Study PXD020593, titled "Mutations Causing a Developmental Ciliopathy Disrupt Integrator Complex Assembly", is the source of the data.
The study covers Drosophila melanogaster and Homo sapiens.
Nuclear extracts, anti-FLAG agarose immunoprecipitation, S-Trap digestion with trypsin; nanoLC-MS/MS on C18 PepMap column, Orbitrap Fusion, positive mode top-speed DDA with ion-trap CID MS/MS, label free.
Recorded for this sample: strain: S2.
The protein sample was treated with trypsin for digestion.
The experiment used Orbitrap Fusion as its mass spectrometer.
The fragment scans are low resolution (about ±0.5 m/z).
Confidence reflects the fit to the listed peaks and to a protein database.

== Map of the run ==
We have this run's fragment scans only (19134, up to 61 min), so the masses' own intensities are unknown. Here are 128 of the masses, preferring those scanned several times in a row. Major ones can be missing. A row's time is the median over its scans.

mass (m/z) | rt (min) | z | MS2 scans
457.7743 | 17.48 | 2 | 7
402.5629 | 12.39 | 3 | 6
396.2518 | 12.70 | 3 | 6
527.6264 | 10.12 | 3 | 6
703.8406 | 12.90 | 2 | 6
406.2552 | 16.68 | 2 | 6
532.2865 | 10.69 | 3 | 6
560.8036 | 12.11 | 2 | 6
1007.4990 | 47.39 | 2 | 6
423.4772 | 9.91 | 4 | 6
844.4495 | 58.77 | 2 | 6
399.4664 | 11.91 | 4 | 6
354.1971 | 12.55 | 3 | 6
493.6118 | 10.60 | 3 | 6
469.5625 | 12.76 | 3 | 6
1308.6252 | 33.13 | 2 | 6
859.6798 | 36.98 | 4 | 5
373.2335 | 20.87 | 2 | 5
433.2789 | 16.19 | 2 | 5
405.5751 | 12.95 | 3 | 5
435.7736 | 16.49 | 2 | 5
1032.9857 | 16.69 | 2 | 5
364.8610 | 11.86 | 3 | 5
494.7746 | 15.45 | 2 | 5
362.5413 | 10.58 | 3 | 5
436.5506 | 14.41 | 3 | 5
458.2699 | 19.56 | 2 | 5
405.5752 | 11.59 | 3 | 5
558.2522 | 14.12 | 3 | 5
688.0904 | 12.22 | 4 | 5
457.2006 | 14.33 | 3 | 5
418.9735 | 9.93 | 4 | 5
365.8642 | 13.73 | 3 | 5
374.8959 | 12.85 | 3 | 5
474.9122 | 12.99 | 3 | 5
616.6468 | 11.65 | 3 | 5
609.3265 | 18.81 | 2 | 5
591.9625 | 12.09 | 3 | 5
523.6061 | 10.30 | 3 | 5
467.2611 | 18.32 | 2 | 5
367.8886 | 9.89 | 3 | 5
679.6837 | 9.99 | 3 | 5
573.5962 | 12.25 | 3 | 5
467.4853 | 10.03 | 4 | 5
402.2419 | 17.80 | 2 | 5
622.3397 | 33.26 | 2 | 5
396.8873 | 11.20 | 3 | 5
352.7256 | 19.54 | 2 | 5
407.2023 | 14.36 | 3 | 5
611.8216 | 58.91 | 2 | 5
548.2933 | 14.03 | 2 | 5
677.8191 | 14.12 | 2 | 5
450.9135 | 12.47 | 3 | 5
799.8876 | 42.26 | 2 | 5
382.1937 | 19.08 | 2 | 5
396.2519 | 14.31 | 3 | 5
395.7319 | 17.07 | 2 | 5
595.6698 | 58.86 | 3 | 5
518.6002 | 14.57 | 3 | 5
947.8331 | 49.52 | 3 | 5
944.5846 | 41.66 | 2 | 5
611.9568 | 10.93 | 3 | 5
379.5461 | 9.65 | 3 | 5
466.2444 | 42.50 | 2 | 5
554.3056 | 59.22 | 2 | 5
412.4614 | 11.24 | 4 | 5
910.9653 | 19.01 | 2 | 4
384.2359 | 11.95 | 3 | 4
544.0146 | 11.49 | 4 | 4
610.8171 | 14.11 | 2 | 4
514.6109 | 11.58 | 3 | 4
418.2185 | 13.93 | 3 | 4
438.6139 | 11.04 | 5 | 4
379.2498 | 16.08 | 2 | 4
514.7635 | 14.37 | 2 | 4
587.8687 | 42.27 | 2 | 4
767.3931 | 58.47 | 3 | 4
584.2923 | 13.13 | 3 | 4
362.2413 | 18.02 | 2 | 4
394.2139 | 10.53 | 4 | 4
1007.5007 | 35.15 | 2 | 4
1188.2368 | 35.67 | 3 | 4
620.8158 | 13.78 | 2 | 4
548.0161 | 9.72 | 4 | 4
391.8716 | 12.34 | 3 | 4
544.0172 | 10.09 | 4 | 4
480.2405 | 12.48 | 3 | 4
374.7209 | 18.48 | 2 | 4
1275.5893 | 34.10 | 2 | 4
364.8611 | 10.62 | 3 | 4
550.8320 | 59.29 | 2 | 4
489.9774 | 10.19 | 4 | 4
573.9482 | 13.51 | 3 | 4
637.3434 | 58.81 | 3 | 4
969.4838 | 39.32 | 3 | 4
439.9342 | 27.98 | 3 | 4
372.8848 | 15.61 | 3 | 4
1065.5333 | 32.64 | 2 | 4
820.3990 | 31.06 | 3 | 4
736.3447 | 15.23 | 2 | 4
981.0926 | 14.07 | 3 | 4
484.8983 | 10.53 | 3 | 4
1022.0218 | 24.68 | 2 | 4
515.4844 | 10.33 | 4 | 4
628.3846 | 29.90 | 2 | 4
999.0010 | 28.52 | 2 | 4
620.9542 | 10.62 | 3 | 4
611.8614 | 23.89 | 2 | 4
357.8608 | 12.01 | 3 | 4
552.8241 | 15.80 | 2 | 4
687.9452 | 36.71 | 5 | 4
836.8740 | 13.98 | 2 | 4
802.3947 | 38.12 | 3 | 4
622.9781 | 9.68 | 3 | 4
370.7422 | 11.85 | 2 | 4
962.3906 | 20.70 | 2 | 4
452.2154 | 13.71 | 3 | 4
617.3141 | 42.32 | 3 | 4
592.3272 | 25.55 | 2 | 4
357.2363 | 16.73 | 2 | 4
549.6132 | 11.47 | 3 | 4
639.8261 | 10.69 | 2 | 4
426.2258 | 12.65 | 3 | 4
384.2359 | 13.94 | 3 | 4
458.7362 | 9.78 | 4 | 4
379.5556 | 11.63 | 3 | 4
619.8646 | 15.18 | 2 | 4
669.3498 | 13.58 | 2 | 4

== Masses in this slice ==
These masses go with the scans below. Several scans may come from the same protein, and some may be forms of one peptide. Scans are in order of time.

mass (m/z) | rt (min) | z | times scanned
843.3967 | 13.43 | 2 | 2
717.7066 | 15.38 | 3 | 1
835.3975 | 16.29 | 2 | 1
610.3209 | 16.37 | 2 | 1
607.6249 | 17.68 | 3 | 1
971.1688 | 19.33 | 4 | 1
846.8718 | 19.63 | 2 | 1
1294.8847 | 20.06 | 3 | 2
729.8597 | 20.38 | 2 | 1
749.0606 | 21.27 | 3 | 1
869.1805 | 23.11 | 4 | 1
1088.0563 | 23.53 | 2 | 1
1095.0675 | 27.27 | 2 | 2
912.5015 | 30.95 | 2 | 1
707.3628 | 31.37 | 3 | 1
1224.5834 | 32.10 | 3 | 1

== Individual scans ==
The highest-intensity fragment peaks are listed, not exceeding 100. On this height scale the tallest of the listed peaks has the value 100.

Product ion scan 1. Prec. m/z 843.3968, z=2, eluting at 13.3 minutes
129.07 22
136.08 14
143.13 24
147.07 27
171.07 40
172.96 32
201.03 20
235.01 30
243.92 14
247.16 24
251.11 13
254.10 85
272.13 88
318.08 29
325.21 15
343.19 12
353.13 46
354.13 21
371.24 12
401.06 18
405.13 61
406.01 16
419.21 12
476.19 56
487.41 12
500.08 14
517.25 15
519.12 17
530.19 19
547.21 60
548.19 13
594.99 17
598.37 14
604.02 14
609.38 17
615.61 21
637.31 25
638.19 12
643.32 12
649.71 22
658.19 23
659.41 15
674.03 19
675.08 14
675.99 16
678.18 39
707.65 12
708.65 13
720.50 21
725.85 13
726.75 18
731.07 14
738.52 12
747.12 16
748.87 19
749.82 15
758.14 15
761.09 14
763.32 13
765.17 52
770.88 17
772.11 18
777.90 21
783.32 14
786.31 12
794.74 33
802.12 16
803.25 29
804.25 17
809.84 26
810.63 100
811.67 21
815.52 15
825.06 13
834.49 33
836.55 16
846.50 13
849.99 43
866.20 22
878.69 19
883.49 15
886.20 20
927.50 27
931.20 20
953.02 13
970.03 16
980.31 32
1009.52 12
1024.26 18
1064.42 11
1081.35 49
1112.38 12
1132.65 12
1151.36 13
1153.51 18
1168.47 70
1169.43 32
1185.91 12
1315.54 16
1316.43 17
Proposed peptides: {"AVTVM(+15.99)STNTSMAASGNK": "high"}
Assigned peaks: 129.07 is y1-H2O; 143.13 is a2; 147.07 is y1; 171.07 is b2; 254.10 is b3-H2O; 272.13 is b3; 318.08 is y3; 343.19 is a4; 353.13 is b4-H2O; 371.24 is b4; 405.13 is y4; 406.01 is y4 13C; 476.19 is y5; 500.08 is b5-H2O; 530.19 is y6-NH3; 547.21 is y6; 548.19 is y6 13C; 658.19 is y13 2+; 678.18 is y7; 765.17 is y8; 803.25 is b8-NH3; 804.25 is b8-NH3 13C; 834.49 is precursor-H2O 2+; 866.20 is y9; 980.31 is y10; 1064.42 is y11-NH3; 1081.35 is y11; 1168.47 is y12; 1169.43 is y12 13C; 1315.54 is y13

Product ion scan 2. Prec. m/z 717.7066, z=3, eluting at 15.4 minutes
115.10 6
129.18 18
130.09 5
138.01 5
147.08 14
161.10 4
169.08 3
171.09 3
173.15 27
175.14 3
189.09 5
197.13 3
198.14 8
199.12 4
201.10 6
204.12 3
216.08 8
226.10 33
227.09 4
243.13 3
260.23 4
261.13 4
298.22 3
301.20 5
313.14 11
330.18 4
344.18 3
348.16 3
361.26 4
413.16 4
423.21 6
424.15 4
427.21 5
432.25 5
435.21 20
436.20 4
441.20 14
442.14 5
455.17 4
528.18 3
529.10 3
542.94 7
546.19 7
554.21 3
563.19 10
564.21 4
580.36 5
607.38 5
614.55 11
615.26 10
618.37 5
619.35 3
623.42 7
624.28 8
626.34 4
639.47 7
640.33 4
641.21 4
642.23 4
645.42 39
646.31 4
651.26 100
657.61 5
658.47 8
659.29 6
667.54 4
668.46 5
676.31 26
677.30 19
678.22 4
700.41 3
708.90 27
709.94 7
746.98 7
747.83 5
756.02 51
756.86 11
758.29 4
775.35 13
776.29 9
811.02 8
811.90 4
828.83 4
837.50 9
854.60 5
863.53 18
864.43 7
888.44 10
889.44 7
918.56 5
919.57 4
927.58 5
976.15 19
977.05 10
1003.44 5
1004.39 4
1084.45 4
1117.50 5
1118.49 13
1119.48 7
Proposed peptides: {"SIPQSQPVTETNNHSVATIK": "high"}
Assigned peaks: 129.18 is y1-H2O; 147.08 is y1; 173.15 is a2; 201.10 is b2; 260.23 is y2; 298.22 is b3; 361.26 is y3; 432.25 is y4; 435.21 is y8 2+; 618.37 is y6; 651.26 is y18 3+; 756.02 is y14 2+; 837.50 is b8; 863.53 is y16 2+; 976.15 is y18 2+; 1084.45 is y10

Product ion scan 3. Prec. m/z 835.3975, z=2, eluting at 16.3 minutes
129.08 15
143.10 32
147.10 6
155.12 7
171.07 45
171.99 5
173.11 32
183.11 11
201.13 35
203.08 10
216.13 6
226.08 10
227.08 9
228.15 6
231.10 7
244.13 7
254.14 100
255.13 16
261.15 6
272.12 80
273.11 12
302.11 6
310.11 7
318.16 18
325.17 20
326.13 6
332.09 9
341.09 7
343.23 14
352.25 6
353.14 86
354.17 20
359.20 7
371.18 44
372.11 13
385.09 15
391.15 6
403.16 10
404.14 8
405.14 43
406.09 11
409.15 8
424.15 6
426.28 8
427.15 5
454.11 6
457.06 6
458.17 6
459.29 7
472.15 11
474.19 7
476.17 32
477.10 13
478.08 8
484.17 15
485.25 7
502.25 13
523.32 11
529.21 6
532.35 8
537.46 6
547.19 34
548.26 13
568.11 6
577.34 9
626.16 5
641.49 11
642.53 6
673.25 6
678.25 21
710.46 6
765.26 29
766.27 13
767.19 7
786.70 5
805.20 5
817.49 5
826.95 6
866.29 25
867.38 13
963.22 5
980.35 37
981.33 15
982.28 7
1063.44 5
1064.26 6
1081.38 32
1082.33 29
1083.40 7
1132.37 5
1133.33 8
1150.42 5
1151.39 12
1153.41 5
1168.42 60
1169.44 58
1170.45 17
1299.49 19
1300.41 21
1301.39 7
Relative to scan 1, the neutral mass is about 16.00 Da lighter. Shared peaks include scan 1's y5, y6, y7, y8, y9, y10, y11 and y12. Moved by the same mass: that scan's y13 to 1299.49.
Proposed peptides: {"AVTVMSTNTSMAASGNK": "high"}
Assigned peaks: 129.08 is y1-H2O; 143.10 is a2; 147.10 is y1; 171.07 is b2; 254.14 is b3-H2O; 261.15 is y2; 272.12 is b3; 318.16 is y3; 343.23 is a4; 353.14 is b4-H2O; 354.17 is b4-H2O 13C; 371.18 is b4; 372.11 is b4 13C; 405.14 is y4; 406.09 is y4 13C; 458.17 is y5-H2O; 474.19 is a5; 476.17 is y5; 477.10 is y5 13C; 484.17 is b5-H2O; 502.25 is b5; 529.21 is y6-H2O; 547.19 is y6; 548.26 is y6 13C; 678.25 is y7; 765.26 is y8; 766.27 is y8 13C; 866.29 is y9; 867.38 is y9 13C; 980.35 is y10; 981.33 is y10 13C; 1063.44 is y11-H2O; 1081.38 is y11; 1150.42 is y12-H2O; 1151.39 is y12-NH3; 1168.42 is y12; 1299.49 is y13

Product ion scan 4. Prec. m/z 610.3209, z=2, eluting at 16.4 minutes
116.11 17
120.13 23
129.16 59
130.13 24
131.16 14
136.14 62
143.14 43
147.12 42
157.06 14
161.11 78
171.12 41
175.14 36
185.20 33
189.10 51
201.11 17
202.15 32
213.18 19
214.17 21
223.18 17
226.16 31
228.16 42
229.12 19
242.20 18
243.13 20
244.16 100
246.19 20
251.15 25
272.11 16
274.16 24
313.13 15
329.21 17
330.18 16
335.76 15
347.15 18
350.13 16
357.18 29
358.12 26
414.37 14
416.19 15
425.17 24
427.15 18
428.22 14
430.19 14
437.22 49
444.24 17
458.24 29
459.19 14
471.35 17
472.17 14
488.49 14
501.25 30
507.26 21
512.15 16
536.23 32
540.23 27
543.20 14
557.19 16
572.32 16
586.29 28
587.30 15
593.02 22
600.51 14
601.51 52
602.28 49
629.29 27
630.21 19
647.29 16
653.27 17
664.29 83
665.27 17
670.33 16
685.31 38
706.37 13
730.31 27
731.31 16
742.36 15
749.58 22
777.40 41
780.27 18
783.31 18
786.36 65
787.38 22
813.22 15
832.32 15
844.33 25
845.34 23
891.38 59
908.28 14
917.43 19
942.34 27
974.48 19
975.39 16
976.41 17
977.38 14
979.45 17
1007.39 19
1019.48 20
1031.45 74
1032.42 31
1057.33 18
Proposed peptides: {"TSGGMTVQTLPK": "high"}
Assigned peaks: 129.16 is y1-H2O; 147.12 is y1; 161.11 is a2; 171.12 is b2-H2O; 189.10 is b2; 226.16 is y2-H2O; 228.16 is b3-H2O; 244.16 is y2; 246.19 is b3; 357.18 is y3; 416.19 is b5-H2O; 458.24 is y4; 586.29 is y5; 601.51 is precursor-H2O 2+; 685.31 is y6; 786.36 is y7; 787.38 is y7 13C; 917.43 is y8; 974.48 is y9; 976.41 is b10; 1031.45 is y10; 1032.42 is y10 13C

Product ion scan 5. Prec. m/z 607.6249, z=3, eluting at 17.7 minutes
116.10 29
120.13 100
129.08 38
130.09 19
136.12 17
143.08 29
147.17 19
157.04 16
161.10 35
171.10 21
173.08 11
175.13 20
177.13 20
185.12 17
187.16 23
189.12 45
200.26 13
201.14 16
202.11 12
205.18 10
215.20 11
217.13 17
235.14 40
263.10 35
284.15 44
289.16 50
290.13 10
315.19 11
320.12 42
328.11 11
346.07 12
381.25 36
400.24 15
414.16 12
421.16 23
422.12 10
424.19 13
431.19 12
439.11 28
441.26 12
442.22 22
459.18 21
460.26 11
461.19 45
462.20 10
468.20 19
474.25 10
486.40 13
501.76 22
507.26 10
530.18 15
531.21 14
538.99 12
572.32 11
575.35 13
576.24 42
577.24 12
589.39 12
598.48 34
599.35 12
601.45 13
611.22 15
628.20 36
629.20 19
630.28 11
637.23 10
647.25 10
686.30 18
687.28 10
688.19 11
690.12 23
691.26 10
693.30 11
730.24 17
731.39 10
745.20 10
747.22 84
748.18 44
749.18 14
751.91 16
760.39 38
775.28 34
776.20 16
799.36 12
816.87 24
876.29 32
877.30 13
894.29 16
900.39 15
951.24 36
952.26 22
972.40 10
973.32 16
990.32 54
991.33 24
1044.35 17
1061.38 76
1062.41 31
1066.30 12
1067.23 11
Proposed peptides: {"STIGSSNIANTFC(+57.02)SPHK": "high"}
Assigned peaks: 120.13 is F immonium; 129.08 is y1-H2O; 147.17 is y1; 161.10 is a2; 189.12 is b2; 284.15 is y2; 381.25 is y3; 468.20 is y4; 611.22 is y5-NH3; 628.20 is y5; 647.25 is b7; 688.19 is y12 2+; 760.39 is y14 2+ or b8; 775.28 is y6; 776.20 is y6 13C; 816.87 is y15 2+; 876.29 is y7; 877.30 is y7 13C; 990.32 is y8; 991.33 is y8 13C; 1061.38 is y9; 1062.41 is y9 13C

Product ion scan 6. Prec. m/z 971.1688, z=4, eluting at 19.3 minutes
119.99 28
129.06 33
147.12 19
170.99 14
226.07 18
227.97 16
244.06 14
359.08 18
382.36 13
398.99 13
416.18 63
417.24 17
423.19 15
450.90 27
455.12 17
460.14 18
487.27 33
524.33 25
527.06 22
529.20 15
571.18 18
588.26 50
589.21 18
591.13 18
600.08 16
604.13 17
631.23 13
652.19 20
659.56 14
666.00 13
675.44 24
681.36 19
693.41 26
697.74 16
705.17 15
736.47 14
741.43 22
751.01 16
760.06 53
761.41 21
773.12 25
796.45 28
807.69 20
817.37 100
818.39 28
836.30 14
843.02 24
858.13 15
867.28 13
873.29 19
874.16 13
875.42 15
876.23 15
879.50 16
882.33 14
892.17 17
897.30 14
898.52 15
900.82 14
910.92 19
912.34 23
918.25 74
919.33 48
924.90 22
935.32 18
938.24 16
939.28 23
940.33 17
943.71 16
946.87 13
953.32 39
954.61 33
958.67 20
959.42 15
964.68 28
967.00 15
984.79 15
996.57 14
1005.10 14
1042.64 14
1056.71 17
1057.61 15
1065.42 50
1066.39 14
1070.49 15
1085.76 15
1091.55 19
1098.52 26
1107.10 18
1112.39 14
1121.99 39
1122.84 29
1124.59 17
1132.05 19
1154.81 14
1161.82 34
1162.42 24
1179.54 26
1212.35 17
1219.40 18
Proposed peptides: {"LSESEGQHGSEENENNGENATSSSASALFTGGDTAGPSR": "fairly high"}
Assigned peaks: 119.99 is F immonium; 244.06 is y2-H2O or y5 2+; 359.08 is y3; 416.18 is y4; 487.27 is y5; 571.18 is b11 2+ or y6-NH3; 588.26 is y6; 589.21 is y6 13C; 817.37 is y9; 818.39 is y9 13C; 918.25 is y10; 919.33 is y10 13C; 1042.64 is y22 2+; 1065.42 is y11; 1066.39 is y11 13C

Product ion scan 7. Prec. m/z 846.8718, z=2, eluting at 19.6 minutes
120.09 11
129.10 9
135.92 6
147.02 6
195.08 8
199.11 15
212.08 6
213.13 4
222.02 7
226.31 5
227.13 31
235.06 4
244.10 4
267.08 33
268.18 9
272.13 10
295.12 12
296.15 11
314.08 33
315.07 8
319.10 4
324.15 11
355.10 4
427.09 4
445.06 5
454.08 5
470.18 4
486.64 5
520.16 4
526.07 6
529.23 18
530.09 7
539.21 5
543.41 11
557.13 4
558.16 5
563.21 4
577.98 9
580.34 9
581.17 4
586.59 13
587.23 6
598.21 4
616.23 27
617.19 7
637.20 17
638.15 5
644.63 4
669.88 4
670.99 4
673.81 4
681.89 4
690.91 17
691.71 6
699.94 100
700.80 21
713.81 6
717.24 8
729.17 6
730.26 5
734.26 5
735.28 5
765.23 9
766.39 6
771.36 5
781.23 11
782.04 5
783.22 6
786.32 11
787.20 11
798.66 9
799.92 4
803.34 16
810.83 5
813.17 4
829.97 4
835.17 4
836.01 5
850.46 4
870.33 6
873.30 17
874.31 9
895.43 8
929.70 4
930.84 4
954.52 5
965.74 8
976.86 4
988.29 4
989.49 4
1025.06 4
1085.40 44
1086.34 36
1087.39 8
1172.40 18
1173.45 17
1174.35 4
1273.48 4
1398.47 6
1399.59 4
Proposed peptides: {"MYPESPDSGLSPC(+57.02)PR": "high"}
Assigned peaks: 135.92 is Y immonium; 267.08 is a2; 272.13 is y2; 295.12 is b2; 529.23 is y4; 530.09 is y4 13C; 543.41 is y10 2+; 586.59 is y11 2+; 598.21 is y5-H2O; 616.23 is y5; 617.19 is y5 13C; 690.91 is y13-H2O 2+; 699.94 is y13 2+; 729.17 is y6; 781.23 is y14 2+; 786.32 is y7; 873.30 is y8; 874.31 is y8 13C; 988.29 is y9; 1085.40 is y10; 1086.34 is y10 13C; 1172.40 is y11; 1173.45 is y11 13C; 1398.47 is y13; 1399.59 is y13 13C

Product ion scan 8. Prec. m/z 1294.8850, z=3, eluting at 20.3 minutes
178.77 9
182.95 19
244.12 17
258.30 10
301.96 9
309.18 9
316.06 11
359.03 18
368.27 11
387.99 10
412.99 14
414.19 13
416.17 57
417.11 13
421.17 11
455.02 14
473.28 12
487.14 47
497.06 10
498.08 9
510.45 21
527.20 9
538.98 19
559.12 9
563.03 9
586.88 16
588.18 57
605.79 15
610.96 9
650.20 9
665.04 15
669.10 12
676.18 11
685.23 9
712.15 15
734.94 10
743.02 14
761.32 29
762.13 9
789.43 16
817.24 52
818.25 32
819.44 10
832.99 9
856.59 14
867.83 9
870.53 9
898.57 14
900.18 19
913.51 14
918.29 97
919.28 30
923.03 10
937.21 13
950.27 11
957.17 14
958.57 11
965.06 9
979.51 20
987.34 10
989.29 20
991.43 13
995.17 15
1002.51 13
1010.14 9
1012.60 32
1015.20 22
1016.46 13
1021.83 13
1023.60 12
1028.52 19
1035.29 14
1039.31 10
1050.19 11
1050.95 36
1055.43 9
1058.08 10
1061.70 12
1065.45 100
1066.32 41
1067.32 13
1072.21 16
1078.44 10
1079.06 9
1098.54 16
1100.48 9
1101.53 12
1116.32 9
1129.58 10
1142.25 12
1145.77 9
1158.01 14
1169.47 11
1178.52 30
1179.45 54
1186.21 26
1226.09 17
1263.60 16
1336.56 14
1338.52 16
Against scan 6, this peptide measures about 0.99 Da heavier. Shared peaks include that scan's y3, y4, y5, y6, y9, y10 and y11.
Proposed peptides: {"LSESEGQHGSEENENN(+0.98)GENATSSSASALFTGGDTAGPSR": "low", "LSESEGQHGSEEN(+0.98)ENNGENATSSSASALFTGGDTAGPSR": "very low", "LSESEGQHGSEENEN(+0.98)NGENATSSSASALFTGGDTAGPSR": "very low", "LSESEGQHGSEENENNGEN(+0.98)ATSSSASALFTGGDTAGPSR": "very low"}
The doubt is over which residue is modified.
Assigned peaks, taking the likeliest candidate: 244.12 is y5 2+ or y2-H2O; 359.03 is y3; 416.17 is y4; 487.14 is y5; 588.18 is y6; 685.23 is y7-H2O; 817.24 is y9; 818.25 is y9 13C; 918.29 is y10; 919.28 is y10 13C; 1021.83 is b19 2+; 1065.45 is y11; 1066.32 is y11 13C; 1178.52 is y12; 1336.56 is y14

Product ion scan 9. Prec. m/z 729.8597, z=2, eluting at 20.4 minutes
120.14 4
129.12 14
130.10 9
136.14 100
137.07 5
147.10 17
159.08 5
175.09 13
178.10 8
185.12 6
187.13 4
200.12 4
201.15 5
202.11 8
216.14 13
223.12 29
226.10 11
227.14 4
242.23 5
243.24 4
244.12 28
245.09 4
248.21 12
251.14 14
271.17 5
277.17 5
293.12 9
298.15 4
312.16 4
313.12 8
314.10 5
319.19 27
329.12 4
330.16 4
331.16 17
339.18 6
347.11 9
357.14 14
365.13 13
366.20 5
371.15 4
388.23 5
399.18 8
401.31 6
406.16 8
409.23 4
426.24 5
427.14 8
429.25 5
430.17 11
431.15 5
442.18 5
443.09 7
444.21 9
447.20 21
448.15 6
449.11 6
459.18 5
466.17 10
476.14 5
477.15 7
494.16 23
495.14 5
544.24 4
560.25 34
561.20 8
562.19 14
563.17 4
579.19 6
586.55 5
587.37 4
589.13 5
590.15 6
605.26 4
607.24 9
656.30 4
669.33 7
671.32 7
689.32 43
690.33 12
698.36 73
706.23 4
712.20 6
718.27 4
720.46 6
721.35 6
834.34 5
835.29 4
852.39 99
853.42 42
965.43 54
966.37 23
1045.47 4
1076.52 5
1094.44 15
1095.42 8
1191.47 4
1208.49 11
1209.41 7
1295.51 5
Proposed peptides: {"YSNELYELQATK": "high"}
Assigned peaks: 129.12 is y1-H2O; 147.10 is y1; 223.12 is a2; 248.21 is y2; 251.14 is b2; 319.19 is y3; 347.11 is b3-H2O; 365.13 is b3; 429.25 is y4-H2O; 430.17 is y4-NH3; 447.20 is y4; 448.15 is y4 13C; 466.17 is a4; 476.14 is b4-H2O; 477.15 is b4-NH3; 494.16 is b4; 495.14 is b4 13C; 560.25 is y5; 561.20 is y5 13C; 579.19 is a5; 589.13 is b5-H2O; 590.15 is b5-NH3; 607.24 is b5; 671.32 is y6-H2O; 689.32 is y6; 690.33 is y6 13C; 834.34 is y7-H2O; 852.39 is y7; 853.42 is y7 13C; 965.43 is y8; 966.37 is y8 13C; 1076.52 is y9-H2O; 1094.44 is y9; 1095.42 is y9 13C; 1208.49 is y10; 1209.41 is y10 13C

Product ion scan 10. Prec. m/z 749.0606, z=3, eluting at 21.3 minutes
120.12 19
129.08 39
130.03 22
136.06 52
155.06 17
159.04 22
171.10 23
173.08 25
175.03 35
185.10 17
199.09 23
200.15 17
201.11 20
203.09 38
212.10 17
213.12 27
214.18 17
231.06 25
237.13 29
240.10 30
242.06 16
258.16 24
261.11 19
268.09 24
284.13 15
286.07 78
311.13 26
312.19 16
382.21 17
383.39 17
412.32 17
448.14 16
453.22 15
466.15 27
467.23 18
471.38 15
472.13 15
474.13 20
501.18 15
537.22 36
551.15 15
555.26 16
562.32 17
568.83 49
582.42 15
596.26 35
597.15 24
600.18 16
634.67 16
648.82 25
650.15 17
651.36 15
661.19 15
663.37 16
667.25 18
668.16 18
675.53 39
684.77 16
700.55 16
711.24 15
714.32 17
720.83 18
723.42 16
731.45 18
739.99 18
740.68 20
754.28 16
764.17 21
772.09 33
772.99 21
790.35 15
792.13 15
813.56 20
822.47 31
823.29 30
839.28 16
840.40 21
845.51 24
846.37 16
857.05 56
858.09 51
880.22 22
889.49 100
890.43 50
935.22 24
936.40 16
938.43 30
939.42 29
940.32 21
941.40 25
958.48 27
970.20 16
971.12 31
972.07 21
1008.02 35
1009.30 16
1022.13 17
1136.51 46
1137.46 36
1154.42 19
Proposed peptides: {"TALPNVAVQSQPTSSTTTSIGGK": "high"}
Assigned peaks: 129.08 is y1-H2O; 155.06 is b2-H2O; 173.08 is b2; 258.16 is a3; 261.11 is y3; 268.09 is b3-H2O; 286.07 is b3; 555.26 is b11 2+; 562.32 is y6; 568.83 is y12 2+; 596.26 is b6; 663.37 is y7; 667.25 is b7; 764.17 is y8; 792.13 is b16 2+; 938.43 is y10; 1136.51 is y12; 1137.46 is y12 13C

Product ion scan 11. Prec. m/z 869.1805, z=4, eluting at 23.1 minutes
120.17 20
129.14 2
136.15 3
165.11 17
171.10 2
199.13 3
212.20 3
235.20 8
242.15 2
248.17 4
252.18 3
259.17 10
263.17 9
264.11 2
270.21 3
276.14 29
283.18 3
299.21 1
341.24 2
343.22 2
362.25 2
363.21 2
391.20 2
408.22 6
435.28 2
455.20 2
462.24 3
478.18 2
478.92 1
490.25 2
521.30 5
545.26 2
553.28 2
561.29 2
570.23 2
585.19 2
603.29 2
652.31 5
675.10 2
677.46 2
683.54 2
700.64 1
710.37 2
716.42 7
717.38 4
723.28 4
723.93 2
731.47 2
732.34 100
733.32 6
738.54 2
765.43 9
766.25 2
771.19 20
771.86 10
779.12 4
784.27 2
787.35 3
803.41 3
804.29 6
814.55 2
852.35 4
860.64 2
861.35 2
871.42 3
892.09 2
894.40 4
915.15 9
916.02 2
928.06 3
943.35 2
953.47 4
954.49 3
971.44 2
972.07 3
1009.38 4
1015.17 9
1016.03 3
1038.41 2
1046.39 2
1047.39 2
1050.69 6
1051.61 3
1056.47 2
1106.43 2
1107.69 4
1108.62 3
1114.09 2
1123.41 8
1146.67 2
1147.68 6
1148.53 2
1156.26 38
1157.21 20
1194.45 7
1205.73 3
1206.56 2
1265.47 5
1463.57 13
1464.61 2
Proposed peptides: {"VYVGAANQC(+57.02)TVPNASLSNAHVDC(+57.02)SNKPAIIFR": "high"}
Assigned peaks: 120.17 is F immonium; 136.15 is Y immonium; 235.20 is a2; 263.17 is b2; 603.29 is y10 2+; 716.42 is y6; 717.38 is y6 13C; 765.43 is y21-H2O 3+ or y21-NH3 3+; 771.19 is y21 3+; 779.12 is y13 2+; 803.41 is b8; 871.42 is y15 2+; 915.15 is y16 2+ or b18-H2O 2+; 1015.17 is y18 2+; 1050.69 is y19 2+; 1107.69 is y20 2+; 1156.26 is y21 2+; 1463.57 is b28 2+

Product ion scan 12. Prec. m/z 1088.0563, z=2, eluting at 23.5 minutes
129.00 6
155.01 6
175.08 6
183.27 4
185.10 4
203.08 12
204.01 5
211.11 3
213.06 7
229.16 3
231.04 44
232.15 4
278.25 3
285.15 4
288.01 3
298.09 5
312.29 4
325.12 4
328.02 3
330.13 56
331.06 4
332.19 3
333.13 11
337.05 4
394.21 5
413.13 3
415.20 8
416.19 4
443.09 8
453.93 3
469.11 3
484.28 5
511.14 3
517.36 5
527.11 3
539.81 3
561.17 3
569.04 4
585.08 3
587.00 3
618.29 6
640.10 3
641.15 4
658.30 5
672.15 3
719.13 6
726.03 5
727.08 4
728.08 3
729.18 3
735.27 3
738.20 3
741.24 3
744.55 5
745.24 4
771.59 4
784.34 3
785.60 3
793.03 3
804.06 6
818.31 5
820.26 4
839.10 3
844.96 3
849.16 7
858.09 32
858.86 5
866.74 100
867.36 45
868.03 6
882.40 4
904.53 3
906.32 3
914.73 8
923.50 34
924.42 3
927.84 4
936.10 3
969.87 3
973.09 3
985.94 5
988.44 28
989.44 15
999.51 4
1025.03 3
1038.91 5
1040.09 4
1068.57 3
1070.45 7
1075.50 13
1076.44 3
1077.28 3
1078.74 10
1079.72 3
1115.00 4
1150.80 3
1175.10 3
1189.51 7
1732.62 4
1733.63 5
Proposed peptides: {"VMVLPGTSSNNSPATTTALSAR": "high"}
Assigned peaks: 175.08 is y1; 203.08 is a2; 213.06 is b2-H2O; 231.04 is b2; 330.13 is b3; 333.13 is y3; 415.20 is a4; 443.09 is b4; 517.36 is y5; 618.29 is y6; 818.31 is y17 2+; 820.26 is y8; 858.09 is y18-H2O 2+; 866.74 is y18 2+; 914.73 is y19-H2O 2+; 923.50 is y19 2+; 988.44 is y10; 989.44 is y10 13C; 1075.50 is y11; 1076.44 is y11 13C; 1078.74 is precursor-H2O 2+; 1189.51 is y12

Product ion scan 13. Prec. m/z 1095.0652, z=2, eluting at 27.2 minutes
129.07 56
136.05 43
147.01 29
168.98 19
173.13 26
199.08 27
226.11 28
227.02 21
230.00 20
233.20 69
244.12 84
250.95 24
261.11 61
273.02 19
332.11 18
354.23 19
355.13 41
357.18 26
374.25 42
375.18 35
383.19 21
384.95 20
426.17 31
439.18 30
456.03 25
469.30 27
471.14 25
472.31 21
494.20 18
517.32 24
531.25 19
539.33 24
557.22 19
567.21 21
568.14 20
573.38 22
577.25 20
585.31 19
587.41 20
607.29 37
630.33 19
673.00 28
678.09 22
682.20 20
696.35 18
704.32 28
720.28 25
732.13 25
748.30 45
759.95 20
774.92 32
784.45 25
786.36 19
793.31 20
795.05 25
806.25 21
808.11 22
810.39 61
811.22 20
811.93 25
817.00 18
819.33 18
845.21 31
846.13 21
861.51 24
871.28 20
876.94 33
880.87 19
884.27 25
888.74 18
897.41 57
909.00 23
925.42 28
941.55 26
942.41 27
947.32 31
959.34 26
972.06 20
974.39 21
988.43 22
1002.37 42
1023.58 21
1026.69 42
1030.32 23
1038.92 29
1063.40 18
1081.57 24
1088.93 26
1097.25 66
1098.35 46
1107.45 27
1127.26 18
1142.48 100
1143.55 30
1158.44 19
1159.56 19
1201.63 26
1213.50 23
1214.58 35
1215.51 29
Proposed peptides: {"IFLFGGLANESDDPKNNIPK": "high"}
Assigned peaks: 129.07 is y1-H2O; 147.01 is y1; 226.11 is y2-H2O; 233.20 is a2; 244.12 is y2; 261.11 is b2; 357.18 is y3; 374.25 is b3; 471.14 is y4; 585.31 is y5; 607.29 is a6; 696.35 is y6-NH3; 748.30 is b7; 810.39 is y7; 811.22 is y7 13C; 819.33 is b8; 925.42 is y8

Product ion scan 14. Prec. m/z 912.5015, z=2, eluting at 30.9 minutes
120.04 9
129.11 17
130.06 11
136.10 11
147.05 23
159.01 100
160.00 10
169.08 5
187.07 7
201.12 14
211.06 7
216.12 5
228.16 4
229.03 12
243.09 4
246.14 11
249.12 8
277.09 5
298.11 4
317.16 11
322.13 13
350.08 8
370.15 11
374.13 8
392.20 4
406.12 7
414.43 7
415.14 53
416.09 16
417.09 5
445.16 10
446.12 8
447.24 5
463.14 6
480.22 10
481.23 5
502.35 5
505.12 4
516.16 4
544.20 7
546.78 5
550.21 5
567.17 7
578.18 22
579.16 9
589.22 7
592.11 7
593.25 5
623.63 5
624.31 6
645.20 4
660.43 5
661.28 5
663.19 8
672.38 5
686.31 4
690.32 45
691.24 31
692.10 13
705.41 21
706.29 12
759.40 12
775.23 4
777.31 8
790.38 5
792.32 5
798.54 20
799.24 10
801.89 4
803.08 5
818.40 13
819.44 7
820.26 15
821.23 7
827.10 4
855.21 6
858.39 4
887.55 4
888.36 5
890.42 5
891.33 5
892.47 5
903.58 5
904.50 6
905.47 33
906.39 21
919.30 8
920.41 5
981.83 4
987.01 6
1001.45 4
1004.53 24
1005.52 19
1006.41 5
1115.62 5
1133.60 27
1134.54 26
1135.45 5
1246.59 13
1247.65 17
Proposed peptides: {"DLWYLEVSKPLYAVK": "high"}
Assigned peaks: 129.11 is y1-H2O; 136.10 is Y immonium; 147.05 is y1; 159.01 is W immonium; 201.12 is a2; 211.06 is b2-H2O; 228.16 is y2-H2O; 229.03 is b2; 246.14 is y2; 317.16 is y3; 415.14 is b3; 416.09 is b3 13C; 463.14 is y4-NH3; 480.22 is y4; 550.21 is a4; 578.18 is b4; 579.16 is b4 13C; 593.25 is y5; 663.19 is a5; 672.38 is y6-H2O; 690.32 is y6; 705.41 is y12 2+; 792.32 is a6; 798.54 is y13 2+; 818.40 is y7; 819.44 is y7 13C; 820.26 is b6; 821.23 is b6 13C; 887.55 is y8-H2O; 891.33 is a7; 905.47 is y8; 906.39 is y8 13C; 919.30 is b7; 920.41 is b7 13C; 1004.53 is y9; 1005.52 is y9 13C; 1006.41 is b8; 1115.62 is y10-H2O; 1133.60 is y10; 1134.54 is b9; 1135.45 is b9 13C; 1246.59 is y11

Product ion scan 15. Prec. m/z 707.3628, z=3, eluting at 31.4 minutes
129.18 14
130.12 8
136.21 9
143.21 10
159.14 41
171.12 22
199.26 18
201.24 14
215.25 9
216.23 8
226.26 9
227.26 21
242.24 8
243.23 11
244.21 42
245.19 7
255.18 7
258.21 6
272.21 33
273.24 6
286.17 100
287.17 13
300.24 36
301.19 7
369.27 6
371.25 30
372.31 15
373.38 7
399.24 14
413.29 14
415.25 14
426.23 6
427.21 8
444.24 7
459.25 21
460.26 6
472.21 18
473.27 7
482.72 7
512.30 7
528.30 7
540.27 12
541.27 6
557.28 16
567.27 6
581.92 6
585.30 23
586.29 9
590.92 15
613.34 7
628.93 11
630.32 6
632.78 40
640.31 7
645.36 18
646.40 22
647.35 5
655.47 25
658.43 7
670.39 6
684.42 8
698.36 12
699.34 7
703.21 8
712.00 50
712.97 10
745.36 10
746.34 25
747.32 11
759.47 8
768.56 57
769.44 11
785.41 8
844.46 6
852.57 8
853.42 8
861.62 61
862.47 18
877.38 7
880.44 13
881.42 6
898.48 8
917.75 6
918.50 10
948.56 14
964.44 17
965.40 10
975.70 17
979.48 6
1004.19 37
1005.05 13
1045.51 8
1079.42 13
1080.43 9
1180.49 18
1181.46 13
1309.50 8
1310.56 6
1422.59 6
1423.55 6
Proposed peptides: {"LGDLWLLETDSMTWSKPK": "high"}
Assigned peaks: 129.18 is y1-H2O; 159.14 is W immonium; 171.12 is b2; 244.21 is y2; 258.21 is a3; 286.17 is b3; 371.25 is a4; 399.24 is b4; 459.25 is y4; 460.26 is y4 13C; 482.72 is y8 2+; 512.30 is b9-H2O 2+; 540.27 is y9 2+; 557.28 is a5; 567.27 is b5-H2O; 585.30 is b5; 586.29 is b5 13C; 590.92 is y10 2+; 613.34 is b11-H2O 2+; 645.36 is y5; 646.40 is y11-H2O 2+; 655.47 is y11 2+; 670.39 is a6; 698.36 is b6; 699.34 is b6 13C; 712.00 is y12 2+; 746.34 is y6; 747.32 is y6 13C; 759.47 is y13-H2O 2+; 768.56 is y13 2+; 852.57 is y14-H2O 2+; 861.62 is y14 2+; 877.38 is y7; 964.44 is y8; 965.40 is y8 13C; 975.70 is y16 2+; 1004.19 is y17 2+; 1079.42 is y9; 1080.43 is y9 13C; 1180.49 is y10; 1181.46 is y10 13C; 1309.50 is y11; 1310.56 is y11 13C; 1422.59 is y12; 1423.55 is y12 13C

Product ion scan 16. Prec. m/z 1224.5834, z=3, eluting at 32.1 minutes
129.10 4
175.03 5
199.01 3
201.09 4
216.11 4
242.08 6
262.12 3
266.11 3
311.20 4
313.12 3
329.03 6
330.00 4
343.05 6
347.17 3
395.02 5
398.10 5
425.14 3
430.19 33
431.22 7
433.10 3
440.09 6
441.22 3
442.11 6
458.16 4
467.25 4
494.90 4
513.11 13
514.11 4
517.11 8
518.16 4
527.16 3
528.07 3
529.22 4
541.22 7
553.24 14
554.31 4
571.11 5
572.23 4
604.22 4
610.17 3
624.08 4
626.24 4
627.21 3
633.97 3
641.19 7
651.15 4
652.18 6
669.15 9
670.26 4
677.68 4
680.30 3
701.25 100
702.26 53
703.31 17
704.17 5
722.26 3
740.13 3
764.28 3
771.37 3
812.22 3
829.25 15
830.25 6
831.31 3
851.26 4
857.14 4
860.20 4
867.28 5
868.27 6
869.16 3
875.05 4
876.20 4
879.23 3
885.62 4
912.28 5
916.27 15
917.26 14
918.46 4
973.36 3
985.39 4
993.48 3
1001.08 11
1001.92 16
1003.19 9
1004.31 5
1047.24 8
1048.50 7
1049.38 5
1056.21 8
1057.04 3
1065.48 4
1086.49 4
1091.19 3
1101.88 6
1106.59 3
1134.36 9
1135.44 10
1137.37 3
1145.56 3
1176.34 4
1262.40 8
Proposed peptides: {"ESLQLSGC(+57.02)QPETNVQPSVNDLLQSMSQPSSPASR": "high"}
Assigned peaks: 175.03 is y1; 430.19 is y4; 431.22 is y4 13C; 440.09 is b4-H2O; 458.16 is b4; 517.11 is y5; 553.24 is b5-H2O; 554.31 is b5-H2O 13C; 571.11 is b5; 604.22 is y6; 641.19 is b6-NH3; 701.25 is y7; 702.26 is y7 13C; 812.22 is y8-NH3; 829.25 is y8; 830.25 is y8 13C; 916.27 is y9; 1001.08 is y19 2+; 1003.19 is b9; 1004.31 is b9 13C; 1047.24 is y10; 1134.36 is y11; 1262.40 is y12

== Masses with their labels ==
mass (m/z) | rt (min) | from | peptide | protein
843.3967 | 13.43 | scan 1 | AVTVM(+15.99)STNTSMAASGNK | Hcf
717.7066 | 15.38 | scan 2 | SIPQSQPVTETNNHSVATIK | Hcf
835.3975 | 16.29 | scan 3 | AVTVMSTNTSMAASGNK | Hcf
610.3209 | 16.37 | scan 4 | TSGGMTVQTLPK | Hcf
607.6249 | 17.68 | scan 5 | STIGSSNIANTFC(+57.02)SPHK | Hcf
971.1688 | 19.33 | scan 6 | LSESEGQHGSEENENNGENATSSSASALFTGGDTAGPSR | Hcf
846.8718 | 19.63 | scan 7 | MYPESPDSGLSPC(+57.02)PR | Hcf
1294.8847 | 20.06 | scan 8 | LSESEGQHGSEENENN(+0.98)GENATSSSASALFTGGDTAGPSR (site uncertain) | Hcf
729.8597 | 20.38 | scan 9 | YSNELYELQATK | Hcf
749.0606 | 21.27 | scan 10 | TALPNVAVQSQPTSSTTTSIGGK | Hcf
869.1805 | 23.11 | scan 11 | VYVGAANQC(+57.02)TVPNASLSNAHVDC(+57.02)SNKPAIIFR | Hcf
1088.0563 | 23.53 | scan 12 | VMVLPGTSSNNSPATTTALSAR | Hcf
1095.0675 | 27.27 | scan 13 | IFLFGGLANESDDPKNNIPK | Hcf
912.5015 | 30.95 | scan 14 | DLWYLEVSKPLYAVK | Hcf
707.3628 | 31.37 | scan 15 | LGDLWLLETDSMTWSKPK | Hcf
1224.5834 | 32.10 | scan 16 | ESLQLSGC(+57.02)QPETNVQPSVNDLLQSMSQPSSPASR | Hcf

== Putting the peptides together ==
- Scans 1, 2, 3, 4, 5, 6, 7, 8, 9, 10, 11, 12, 13, 14, 15 and 16: 14 peptides of Host cell factor (Hcf, Q9V4C8). These scans cover residues 147-158, 164-178, 190-209, 271-288, 396-410, 497-530, 666-688, 709-720, 918-956, 981-1000, 1021-1059, 1403-1434 and 1476-1492 of its 1500 residues.